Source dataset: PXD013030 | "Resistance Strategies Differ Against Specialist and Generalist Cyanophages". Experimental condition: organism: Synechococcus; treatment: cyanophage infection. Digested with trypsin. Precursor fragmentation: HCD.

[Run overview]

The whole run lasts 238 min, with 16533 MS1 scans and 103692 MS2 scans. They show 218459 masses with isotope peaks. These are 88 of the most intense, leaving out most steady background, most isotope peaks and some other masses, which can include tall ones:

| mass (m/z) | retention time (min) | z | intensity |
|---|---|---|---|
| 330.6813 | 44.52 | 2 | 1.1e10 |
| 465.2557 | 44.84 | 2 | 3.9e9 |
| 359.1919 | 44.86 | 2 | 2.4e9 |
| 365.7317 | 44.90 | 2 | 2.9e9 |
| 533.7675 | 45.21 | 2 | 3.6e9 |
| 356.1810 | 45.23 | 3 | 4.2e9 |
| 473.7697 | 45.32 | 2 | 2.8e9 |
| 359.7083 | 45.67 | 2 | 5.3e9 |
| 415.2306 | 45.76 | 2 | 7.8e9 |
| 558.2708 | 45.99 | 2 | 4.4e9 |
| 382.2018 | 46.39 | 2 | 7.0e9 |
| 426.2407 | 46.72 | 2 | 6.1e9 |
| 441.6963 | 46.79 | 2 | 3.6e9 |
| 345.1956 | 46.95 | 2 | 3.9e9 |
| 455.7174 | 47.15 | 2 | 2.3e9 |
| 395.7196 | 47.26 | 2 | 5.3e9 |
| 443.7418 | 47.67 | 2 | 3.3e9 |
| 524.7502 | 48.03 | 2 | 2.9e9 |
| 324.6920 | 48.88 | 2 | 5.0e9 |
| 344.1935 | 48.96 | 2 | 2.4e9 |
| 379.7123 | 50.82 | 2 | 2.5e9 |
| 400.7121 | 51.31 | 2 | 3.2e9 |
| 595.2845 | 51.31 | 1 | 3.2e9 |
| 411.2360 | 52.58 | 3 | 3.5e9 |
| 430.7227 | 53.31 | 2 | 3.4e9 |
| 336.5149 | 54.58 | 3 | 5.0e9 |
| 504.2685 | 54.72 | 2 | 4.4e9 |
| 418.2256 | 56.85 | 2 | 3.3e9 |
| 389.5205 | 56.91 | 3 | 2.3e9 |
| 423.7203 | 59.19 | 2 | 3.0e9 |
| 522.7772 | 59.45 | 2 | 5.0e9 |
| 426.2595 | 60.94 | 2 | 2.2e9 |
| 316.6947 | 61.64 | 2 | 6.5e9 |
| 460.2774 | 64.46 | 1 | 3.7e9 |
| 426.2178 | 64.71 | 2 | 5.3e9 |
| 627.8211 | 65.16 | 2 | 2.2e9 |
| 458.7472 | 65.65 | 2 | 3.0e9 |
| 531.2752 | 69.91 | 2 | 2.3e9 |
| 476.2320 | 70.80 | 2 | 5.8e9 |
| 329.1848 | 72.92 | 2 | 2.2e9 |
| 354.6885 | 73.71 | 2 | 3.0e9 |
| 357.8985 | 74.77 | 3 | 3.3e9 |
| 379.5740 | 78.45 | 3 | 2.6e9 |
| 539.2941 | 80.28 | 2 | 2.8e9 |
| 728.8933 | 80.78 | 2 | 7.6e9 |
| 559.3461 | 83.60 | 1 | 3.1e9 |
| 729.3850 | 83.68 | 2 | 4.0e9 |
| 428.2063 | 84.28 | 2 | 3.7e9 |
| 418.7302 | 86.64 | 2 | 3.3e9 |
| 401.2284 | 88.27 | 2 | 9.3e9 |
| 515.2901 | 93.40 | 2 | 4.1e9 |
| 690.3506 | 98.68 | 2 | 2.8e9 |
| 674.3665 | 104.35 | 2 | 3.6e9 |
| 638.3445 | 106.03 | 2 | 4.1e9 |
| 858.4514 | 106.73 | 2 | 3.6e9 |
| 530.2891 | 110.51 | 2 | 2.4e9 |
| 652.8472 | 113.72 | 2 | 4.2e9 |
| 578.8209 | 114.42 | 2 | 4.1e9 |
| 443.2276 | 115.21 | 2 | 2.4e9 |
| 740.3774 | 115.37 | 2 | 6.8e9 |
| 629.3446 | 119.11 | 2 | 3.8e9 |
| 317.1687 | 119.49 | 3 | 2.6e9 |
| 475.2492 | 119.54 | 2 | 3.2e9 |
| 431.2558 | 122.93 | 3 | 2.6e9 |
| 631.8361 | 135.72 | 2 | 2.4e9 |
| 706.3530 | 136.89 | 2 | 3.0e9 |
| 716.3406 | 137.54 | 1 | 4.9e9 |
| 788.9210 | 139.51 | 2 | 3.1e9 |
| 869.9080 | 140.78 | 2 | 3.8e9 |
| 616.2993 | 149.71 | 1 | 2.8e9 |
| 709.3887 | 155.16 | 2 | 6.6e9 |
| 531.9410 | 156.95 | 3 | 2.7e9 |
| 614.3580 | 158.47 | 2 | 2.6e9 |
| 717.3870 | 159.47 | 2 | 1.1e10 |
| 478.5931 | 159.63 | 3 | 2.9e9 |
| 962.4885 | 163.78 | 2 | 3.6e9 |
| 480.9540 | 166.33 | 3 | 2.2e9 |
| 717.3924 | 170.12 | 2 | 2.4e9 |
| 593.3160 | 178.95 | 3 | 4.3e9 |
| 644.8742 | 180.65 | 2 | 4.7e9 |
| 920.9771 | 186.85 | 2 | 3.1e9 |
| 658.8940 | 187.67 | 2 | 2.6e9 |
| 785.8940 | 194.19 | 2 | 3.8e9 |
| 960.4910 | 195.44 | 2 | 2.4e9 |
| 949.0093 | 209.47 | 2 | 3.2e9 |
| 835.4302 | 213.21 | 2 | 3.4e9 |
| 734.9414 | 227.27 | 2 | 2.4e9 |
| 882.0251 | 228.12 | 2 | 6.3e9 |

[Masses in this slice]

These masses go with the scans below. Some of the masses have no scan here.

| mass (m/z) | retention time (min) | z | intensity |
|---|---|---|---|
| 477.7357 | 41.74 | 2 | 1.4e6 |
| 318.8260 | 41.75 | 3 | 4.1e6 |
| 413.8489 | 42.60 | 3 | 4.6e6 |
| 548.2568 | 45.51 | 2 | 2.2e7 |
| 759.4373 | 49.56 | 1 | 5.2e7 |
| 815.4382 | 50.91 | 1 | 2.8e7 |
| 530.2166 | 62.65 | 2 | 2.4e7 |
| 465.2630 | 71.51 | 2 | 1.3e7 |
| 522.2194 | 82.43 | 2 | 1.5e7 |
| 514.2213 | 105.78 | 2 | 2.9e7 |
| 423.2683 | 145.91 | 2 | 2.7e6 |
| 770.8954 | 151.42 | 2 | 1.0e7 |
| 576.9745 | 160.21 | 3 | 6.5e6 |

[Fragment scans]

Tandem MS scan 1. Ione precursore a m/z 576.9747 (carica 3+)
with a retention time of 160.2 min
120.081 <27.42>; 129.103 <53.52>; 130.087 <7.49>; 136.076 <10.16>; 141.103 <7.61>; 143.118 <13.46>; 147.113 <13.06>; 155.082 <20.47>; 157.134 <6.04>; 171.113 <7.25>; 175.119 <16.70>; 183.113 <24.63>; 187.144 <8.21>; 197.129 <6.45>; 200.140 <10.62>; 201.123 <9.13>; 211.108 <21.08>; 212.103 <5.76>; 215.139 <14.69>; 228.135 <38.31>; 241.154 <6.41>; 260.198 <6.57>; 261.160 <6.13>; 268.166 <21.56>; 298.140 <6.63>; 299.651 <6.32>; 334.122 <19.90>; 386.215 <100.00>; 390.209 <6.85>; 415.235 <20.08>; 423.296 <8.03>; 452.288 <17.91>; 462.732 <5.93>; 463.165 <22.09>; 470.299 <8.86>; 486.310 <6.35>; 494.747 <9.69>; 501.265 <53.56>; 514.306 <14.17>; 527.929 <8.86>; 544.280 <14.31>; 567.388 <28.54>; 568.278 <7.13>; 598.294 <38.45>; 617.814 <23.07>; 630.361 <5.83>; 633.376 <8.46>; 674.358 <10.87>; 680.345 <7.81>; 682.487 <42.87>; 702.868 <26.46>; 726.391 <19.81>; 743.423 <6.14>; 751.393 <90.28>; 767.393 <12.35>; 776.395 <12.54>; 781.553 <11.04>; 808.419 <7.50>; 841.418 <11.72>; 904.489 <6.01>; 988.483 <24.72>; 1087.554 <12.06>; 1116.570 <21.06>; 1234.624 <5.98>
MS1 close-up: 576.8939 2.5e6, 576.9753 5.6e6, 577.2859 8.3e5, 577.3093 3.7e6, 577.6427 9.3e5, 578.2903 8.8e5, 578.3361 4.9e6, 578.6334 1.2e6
Peaks accounted for:
mz,ion
175.119,y_1 +R
386.215,y_3 +PN
598.294,y_5 +PD
299.651,y_5++
726.391,y_6 +K
841.418,y_7 +D
988.483,y_8 +F
494.747,y_8++
1087.554,y_9 +V
544.280,y_9++
1234.624,y_10 +F
617.814,y_10++
674.358,y_11++ +L
702.868,y_12++ +G
751.393,y_13++ +P
501.265,y_13+++
808.419,y_14++ +N
228.135,b_2 +IN
211.108,b_2-NH3
200.140,a_2
143.118,GL-CO internal
155.082,PG internal
171.113,GL internal
212.103,NP internal
261.160,LF internal
268.166,PGL internal
415.235,PGLF internal
514.306,PGLFV internal
120.081,F immonium
Ranked matches:
* INPGLFVFDKPDPNR (secure)

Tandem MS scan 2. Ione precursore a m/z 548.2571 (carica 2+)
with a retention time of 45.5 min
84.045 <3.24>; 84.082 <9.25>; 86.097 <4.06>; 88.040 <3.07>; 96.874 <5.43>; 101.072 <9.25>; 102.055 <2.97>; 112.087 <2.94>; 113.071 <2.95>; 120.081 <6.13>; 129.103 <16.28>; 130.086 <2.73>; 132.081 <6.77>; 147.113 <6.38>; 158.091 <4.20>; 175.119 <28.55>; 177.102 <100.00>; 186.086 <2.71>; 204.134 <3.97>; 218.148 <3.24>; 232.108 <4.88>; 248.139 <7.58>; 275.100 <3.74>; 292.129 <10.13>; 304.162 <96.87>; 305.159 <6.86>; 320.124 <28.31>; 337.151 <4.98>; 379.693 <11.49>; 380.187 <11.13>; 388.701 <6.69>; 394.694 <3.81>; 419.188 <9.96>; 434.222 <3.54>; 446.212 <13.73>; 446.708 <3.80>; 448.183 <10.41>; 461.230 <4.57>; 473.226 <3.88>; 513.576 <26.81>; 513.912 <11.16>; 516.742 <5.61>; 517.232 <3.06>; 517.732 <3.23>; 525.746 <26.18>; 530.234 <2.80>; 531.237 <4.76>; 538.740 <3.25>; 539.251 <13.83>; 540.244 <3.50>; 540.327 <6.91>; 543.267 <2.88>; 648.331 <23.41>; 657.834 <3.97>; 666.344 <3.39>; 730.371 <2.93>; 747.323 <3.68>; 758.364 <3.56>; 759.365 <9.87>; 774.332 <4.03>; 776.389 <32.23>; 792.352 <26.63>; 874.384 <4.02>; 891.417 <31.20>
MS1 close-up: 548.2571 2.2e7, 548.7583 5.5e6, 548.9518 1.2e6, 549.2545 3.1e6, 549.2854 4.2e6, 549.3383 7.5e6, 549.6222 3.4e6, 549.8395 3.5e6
Peaks accounted for:
mz,ion
175.119,y_1 +R
304.162,y_2 +E
419.188,y_3 +D
648.331,y_5 +TK
776.389,y_6 +Q
388.701,y_6++
891.417,y_7 +D
446.212,y_7++
320.124,b_2 +[+57.0215]-FD
448.183,b_3 +Q
792.352,b_6 +TKD
158.091,y_1-NH3
759.365,y_6-NH3
379.693,y_6-H2O++
380.187,y_6-NH3++
874.384,y_7-NH3
177.102,a_1
292.129,a_2
539.251,prec-H2O++
84.045,E-H2O immonium
84.082,K-NH3 immonium
88.040,D immonium
101.072,Q immonium
102.055,E immonium
112.087,R-NH3 immonium
120.081,F immonium
Ranked matches:
* [+57.0215]-FDQTKDER (probable)

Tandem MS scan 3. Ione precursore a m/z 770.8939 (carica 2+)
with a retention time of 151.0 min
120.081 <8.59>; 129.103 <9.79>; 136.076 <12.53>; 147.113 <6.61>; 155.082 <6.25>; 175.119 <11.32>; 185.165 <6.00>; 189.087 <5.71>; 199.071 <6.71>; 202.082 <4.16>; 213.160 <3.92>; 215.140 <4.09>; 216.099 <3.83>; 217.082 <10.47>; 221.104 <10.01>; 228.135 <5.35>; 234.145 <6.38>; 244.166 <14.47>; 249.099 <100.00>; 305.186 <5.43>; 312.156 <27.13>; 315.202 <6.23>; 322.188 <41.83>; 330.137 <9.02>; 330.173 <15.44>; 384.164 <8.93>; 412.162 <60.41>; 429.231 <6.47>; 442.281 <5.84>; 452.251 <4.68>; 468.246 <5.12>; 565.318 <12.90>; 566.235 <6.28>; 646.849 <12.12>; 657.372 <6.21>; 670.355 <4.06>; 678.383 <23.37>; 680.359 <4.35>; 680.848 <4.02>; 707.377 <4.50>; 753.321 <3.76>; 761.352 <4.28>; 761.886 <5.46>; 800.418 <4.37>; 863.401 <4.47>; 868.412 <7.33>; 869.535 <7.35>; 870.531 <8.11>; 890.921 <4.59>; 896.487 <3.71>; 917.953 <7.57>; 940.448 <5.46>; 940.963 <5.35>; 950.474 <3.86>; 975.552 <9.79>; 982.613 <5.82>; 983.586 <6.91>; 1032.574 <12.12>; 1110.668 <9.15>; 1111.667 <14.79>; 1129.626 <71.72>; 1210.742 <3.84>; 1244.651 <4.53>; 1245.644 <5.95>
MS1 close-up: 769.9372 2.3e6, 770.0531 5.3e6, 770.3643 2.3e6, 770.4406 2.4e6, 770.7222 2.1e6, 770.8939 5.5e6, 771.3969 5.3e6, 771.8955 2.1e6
Peaks accounted for:
mz,ion
147.113,y_1 +K
234.145,y_2 +S
468.246,y_4 +YA
678.383,y_6 +PI
975.552,y_9 +PSL
1032.574,y_10 +G
1129.626,y_11 +P
565.318,y_11++
646.849,y_12++ +Y
249.099,b_2 +[-17.0265]-QH
412.162,b_3 +Y
566.235,b_5 +PG
863.401,b_8 +PSL
129.103,y_1-H2O
221.104,a_2
384.164,a_3
761.886,prec-H2O++
155.082,PG internal
452.251,PGPSL internal
136.076,Y immonium
Ranked matches:
* [-17.0265]-QHYPGPSLPIYASK (secure)
Likely co-fragmented peptide: SNQVQLVINTPIGR (2+, m/z 769.94): y_1 175.119, b_2 202.082, y_4 442.281, y_6 657.372, b_6 670.355, y_9 982.613, y_10 1110.668

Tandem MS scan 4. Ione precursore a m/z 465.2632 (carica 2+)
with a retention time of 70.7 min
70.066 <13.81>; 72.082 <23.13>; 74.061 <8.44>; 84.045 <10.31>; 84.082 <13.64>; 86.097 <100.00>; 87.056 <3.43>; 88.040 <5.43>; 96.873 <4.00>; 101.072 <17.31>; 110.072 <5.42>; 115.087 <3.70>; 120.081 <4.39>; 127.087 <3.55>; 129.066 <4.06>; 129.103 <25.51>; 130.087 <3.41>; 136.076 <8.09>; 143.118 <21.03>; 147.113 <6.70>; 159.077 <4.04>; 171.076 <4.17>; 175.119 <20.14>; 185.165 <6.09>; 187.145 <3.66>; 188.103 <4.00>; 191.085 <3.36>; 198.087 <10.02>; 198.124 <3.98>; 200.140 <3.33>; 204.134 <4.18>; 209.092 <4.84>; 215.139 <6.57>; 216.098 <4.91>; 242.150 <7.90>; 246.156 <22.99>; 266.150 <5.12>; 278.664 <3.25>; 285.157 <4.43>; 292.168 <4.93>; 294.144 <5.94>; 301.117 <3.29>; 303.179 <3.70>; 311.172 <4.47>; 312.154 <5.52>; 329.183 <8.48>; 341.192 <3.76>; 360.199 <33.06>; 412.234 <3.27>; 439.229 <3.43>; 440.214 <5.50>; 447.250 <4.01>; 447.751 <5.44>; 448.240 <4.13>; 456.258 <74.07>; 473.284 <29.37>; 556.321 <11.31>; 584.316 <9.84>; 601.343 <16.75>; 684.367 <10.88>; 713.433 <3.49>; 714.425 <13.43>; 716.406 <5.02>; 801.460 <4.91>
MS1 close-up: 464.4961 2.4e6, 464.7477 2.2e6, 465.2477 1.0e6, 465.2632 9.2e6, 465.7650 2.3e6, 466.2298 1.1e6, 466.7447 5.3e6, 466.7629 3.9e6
Peaks accounted for:
mz,ion
175.119,y_1 +R
303.179,y_2 +Q
360.199,y_3 +G
473.284,y_4 +L
601.343,y_5 +Q
714.425,y_6 +L
801.460,y_7 +S
216.098,b_2 +QS
329.183,b_3 +L
584.316,y_5-NH3
198.087,b_2-H2O
311.172,b_3-H2O
312.154,b_3-NH3
439.229,b_4-H2O
440.214,b_4-NH3
101.072,a_1
188.103,a_2
456.258,prec-H2O++
242.150,LQ internal
84.045,Q-NH3 immonium
86.097,L/I immonium
Ranked matches:
* QSLQLGQR (secure)

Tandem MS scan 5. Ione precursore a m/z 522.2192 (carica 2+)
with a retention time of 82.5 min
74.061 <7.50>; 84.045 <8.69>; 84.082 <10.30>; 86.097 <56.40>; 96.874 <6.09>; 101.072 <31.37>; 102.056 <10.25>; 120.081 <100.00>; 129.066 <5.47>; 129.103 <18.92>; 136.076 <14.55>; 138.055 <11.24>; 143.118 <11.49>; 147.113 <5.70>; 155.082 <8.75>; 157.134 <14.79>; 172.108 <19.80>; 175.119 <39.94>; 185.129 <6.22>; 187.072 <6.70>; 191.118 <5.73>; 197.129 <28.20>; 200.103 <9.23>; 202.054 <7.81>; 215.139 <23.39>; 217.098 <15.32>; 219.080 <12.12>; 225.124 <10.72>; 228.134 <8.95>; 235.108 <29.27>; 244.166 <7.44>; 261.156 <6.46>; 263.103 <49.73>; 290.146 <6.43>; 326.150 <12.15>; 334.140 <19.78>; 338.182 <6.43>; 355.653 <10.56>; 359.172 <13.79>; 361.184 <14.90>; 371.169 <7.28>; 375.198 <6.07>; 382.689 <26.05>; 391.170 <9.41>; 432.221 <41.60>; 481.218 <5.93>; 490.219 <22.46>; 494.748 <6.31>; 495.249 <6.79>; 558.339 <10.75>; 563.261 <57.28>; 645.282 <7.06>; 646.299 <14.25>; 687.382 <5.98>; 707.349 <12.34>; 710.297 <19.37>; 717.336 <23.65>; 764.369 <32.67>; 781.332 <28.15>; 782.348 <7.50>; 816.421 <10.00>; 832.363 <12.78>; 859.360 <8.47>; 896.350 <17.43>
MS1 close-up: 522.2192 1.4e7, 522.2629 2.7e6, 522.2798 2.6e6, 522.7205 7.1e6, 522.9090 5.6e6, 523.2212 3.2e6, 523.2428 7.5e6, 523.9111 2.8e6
Peaks accounted for:
mz,ion
175.119,y_1 +R
290.146,y_2 +D
361.184,y_3 +A
432.221,y_4 +A
563.261,y_5 +M
710.297,y_6 +M[+15.9949]
355.653,y_6++
781.332,y_7 +A
391.170,y_7++
263.103,b_2 +FD
334.140,b_3 +A
646.299,y_6-CH4SO
717.336,y_7-CH4SO
359.172,y_7-CH4SO++
832.363,y_8-CH4SO
235.108,a_2
490.219,prec-CH4SO++
187.072,DA internal
219.080,AM[+15.9949] internal
120.081,F immonium
Ranked matches:
* FDAM[+15.9949]MAADR (secure)

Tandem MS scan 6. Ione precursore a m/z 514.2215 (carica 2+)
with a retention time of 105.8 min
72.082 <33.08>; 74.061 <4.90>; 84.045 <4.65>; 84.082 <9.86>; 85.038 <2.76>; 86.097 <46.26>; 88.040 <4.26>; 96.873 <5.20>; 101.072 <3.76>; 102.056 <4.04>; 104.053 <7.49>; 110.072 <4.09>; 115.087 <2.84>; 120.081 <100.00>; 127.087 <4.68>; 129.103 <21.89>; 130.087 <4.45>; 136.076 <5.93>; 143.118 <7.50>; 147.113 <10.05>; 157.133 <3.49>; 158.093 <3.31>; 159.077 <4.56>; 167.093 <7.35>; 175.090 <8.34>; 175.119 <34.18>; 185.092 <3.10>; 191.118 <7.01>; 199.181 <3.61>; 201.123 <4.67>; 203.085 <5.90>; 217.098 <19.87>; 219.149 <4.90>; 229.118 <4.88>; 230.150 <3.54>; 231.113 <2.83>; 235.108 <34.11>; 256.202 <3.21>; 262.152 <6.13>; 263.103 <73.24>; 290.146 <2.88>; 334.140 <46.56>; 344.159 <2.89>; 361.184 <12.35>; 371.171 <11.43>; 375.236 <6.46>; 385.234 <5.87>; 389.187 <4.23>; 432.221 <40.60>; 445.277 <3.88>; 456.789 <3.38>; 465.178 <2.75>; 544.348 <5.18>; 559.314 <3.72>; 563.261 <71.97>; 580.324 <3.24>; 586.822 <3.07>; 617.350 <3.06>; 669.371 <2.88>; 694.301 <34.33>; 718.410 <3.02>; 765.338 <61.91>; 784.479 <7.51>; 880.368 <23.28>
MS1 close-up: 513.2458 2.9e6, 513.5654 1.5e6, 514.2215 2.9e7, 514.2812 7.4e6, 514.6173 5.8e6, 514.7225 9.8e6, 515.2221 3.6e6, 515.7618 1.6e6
Against scan 5, the neutral mass is about 16.00 Da lighter. Recurring here: scan 5's b_2, b_3, y_1, y_2, y_3, y_4 and y_5. Shifted by that mass: that scan's y_6 to 694.301, y_7 to 765.338.
Peaks accounted for:
mz,ion
175.119,y_1 +R
290.146,y_2 +D
361.184,y_3 +A
432.221,y_4 +A
563.261,y_5 +M
694.301,y_6 +M
765.338,y_7 +A
880.368,y_8 +D
263.103,b_2 +FD
334.140,b_3 +A
465.178,b_4 +M
158.093,y_1-NH3
344.159,y_3-NH3
235.108,a_2
175.090,AM-CO internal
203.085,AM internal
88.040,D immonium
104.053,M immonium
120.081,F immonium
Ranked matches:
* FDAMMAADR (secure)

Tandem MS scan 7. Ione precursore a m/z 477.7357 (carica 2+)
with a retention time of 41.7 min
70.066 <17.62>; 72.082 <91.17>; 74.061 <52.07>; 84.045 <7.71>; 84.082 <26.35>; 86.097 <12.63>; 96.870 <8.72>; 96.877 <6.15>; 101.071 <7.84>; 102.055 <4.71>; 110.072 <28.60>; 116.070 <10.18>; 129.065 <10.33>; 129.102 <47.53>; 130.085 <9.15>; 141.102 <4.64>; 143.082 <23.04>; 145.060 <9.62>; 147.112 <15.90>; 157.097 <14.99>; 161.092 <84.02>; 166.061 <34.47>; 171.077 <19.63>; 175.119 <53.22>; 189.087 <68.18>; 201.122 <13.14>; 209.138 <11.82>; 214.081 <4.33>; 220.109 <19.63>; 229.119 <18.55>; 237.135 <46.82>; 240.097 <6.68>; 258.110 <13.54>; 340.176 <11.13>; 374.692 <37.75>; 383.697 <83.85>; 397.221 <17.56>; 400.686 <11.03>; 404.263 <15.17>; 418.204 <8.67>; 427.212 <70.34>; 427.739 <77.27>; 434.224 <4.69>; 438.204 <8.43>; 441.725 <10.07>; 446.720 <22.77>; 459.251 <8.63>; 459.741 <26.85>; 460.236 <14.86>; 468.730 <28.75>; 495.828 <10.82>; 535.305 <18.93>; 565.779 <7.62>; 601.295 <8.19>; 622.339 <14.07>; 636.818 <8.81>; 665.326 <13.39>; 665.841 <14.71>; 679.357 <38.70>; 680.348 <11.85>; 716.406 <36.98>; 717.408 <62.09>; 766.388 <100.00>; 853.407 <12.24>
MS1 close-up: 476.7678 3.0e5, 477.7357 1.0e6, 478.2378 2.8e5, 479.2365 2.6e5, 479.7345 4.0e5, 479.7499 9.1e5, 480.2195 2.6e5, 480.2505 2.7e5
Peaks accounted for:
mz,ion
175.119,y_1 +R
404.263,y_3 +TK
535.305,y_4 +M
622.339,y_5 +S
679.357,y_6 +G
340.176,y_6++
766.388,y_7 +S
383.697,y_7++
427.212,y_8++ +S
189.087,b_2 +TS
374.692,y_7-H2O++
418.204,y_8-H2O++
171.077,b_2-H2O
258.110,b_3-H2O
74.061,a_1
161.092,a_2
468.730,prec-H2O++
145.060,SG internal
84.082,K-NH3 immonium
Ranked matches:
* TSSGSMTKR (probable)

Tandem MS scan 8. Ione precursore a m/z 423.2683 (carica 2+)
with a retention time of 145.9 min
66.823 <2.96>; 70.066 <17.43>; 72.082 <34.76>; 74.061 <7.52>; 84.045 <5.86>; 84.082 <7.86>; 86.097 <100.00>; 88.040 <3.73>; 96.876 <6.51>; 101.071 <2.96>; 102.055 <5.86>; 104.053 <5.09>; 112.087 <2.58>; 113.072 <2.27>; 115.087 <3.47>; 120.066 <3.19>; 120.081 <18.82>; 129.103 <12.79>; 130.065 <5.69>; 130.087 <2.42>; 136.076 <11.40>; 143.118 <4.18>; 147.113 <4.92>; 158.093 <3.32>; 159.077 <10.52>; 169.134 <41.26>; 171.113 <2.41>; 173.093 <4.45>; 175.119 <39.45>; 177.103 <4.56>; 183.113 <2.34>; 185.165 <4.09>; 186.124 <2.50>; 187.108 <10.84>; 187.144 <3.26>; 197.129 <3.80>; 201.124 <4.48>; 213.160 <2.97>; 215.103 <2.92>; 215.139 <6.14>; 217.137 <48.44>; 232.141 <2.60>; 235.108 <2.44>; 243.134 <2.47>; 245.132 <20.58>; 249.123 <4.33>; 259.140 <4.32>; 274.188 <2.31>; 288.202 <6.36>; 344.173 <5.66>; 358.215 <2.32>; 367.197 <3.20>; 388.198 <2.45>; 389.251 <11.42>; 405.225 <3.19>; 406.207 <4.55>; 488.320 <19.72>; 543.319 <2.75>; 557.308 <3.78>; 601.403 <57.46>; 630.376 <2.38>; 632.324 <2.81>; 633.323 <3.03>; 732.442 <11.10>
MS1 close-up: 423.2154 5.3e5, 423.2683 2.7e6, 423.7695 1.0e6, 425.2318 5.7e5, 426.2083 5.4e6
Peaks accounted for:
mz,ion
175.119,y_1 +R
288.202,y_2 +L
389.251,y_3 +T
488.320,y_4 +V
601.403,y_5 +L
732.442,y_6 +M
245.132,b_2 +LM
358.215,b_3 +L
158.093,y_1-NH3
217.137,a_2
183.113,VT-H2O internal
185.165,LV-CO internal
187.144,TL-CO internal
197.129,TL-H2O internal
201.124,VT internal
213.160,LV internal
215.139,TL internal
72.082,V immonium
74.061,T immonium
86.097,L/I immonium
104.053,M immonium
112.087,R-NH3 immonium
Ranked matches:
* LMLVTLR (secure)

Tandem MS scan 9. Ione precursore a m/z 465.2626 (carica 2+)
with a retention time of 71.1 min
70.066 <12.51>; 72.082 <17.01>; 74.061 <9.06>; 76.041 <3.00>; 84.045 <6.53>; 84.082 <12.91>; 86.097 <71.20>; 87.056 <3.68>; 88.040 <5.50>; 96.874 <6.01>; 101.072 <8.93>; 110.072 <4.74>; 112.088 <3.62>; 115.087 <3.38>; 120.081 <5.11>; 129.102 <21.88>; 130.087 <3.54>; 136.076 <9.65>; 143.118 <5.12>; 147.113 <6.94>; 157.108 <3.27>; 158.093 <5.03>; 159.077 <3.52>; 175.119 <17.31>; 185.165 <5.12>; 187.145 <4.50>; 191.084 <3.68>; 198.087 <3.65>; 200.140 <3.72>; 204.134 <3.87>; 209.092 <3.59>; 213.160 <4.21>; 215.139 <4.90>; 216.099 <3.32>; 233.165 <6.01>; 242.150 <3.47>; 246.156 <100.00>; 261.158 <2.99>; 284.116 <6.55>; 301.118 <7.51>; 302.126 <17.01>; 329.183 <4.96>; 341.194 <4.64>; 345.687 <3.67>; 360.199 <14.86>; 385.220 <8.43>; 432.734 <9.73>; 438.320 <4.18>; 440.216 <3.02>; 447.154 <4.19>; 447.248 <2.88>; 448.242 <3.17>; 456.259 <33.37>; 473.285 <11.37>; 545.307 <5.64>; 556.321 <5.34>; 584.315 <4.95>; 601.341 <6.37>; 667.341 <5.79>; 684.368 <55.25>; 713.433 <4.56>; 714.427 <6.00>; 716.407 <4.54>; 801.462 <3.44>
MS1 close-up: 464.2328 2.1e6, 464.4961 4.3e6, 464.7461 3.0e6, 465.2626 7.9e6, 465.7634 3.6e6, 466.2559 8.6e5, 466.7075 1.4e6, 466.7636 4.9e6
The same precursor as scan 4 and at about the same time. Shared peaks include scan 4's b_2, b_3, y_1, y_3, y_4, y_5, y_6 and y_7.
Peaks accounted for:
mz,ion
175.119,y_1 +R
360.199,y_3 +GQ
473.285,y_4 +L
601.341,y_5 +Q
714.427,y_6 +L
801.462,y_7 +S
216.099,b_2 +QS
329.183,b_3 +L
157.108,y_1-H2O
158.093,y_1-NH3
584.315,y_5-NH3
198.087,b_2-H2O
440.216,b_4-NH3
101.072,a_1
456.259,prec-H2O++
84.045,Q-NH3 immonium
86.097,L/I immonium
112.088,R-NH3 immonium
Ranked matches:
* QSLQLGQR (secure)

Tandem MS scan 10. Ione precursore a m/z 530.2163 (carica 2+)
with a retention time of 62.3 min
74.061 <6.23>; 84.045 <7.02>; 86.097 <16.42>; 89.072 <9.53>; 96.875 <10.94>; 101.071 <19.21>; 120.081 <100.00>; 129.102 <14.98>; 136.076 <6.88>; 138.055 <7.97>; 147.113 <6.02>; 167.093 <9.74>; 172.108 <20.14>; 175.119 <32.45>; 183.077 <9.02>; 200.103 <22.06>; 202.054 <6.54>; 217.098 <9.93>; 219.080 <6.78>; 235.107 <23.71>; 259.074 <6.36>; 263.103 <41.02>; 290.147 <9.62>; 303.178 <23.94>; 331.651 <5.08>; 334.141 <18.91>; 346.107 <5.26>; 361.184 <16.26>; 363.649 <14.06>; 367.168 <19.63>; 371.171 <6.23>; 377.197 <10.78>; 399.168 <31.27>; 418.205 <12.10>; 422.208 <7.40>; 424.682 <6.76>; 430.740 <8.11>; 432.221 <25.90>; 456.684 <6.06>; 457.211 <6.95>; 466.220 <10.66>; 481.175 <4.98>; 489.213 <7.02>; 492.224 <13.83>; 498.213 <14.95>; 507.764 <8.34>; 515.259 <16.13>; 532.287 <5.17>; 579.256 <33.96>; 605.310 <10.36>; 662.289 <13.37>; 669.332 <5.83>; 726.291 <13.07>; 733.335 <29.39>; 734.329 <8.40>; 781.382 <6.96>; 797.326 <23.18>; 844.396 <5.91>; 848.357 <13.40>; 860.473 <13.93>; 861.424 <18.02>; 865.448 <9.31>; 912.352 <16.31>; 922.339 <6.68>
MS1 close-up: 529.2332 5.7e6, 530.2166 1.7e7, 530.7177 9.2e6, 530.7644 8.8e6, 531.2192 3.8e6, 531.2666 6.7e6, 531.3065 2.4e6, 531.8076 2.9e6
Relative to scan 5, the neutral mass is about 15.99 Da heavier. The peaks in common include scan 5's b_2, b_3, y_1, y_2, y_3 and y_4. Moved by the same mass, divided by the ion's charge: that scan's y_5 to 579.256, y_6 to 726.291, y_6++ to 363.649, y_7 to 797.326, y_7++ to 399.168.
Peaks accounted for:
mz,ion
175.119,y_1 +R
290.147,y_2 +D
361.184,y_3 +A
432.221,y_4 +A
579.256,y_5 +M[+15.9949]
726.291,y_6 +M[+15.9949]
363.649,y_6++
797.326,y_7 +A
399.168,y_7++
912.352,y_8 +D
456.684,y_8++
263.103,b_2 +FD
334.141,b_3 +A
481.175,b_4 +M[+15.9949]
515.259,y_5-CH4SO
662.289,y_6-CH4SO
331.651,y_6-CH4SO++
733.335,y_7-CH4SO
367.168,y_7-CH4SO++
848.357,y_8-CH4SO
424.682,y_8-CH4SO++
235.107,a_2
498.213,prec-CH4SO++
219.080,AM[+15.9949] internal
120.081,F immonium
Ranked matches:
* FDAM[+15.9949]M[+15.9949]AADR (secure)

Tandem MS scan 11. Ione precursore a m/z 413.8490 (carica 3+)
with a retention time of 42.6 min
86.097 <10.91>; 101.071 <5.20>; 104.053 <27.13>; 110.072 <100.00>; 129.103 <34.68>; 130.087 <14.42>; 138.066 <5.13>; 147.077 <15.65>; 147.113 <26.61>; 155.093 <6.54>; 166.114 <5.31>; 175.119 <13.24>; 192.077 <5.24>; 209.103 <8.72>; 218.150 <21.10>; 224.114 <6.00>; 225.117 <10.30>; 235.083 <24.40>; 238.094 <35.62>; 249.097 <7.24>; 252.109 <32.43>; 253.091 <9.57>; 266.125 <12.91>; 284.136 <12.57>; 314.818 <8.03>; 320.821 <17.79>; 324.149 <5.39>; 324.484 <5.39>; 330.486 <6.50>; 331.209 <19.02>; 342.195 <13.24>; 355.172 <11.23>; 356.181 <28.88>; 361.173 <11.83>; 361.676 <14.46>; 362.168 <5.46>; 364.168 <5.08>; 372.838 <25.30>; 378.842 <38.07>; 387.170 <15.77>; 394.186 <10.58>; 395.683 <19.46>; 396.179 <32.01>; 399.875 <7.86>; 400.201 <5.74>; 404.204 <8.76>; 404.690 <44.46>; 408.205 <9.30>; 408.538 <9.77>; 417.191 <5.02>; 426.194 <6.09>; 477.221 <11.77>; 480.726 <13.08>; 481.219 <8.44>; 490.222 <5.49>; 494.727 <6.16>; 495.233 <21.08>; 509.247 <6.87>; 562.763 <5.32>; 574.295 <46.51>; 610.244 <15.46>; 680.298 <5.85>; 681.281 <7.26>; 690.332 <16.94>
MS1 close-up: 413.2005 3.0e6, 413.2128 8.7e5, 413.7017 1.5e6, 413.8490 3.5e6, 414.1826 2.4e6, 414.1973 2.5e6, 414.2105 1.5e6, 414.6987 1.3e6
Peaks accounted for: nothing assigned
Ranked matches: unidentified

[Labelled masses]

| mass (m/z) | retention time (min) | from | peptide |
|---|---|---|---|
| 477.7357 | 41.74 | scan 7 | TSSGSMTKR |
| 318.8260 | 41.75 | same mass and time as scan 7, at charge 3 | TSSGSMTKR |
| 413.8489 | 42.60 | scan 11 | no label |
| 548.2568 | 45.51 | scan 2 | [+57.0215]-FDQTKDER |
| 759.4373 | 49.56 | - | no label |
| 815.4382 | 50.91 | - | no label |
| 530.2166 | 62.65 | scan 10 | FDAM[+15.9949]M[+15.9949]AADR |
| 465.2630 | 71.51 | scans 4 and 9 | QSLQLGQR |
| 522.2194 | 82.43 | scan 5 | FDAM[+15.9949]MAADR |
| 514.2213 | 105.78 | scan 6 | FDAMMAADR |
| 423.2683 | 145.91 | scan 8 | LMLVTLR |
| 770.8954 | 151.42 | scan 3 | [-17.0265]-QHYPGPSLPIYASK |
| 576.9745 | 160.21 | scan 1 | INPGLFVFDKPDPNR |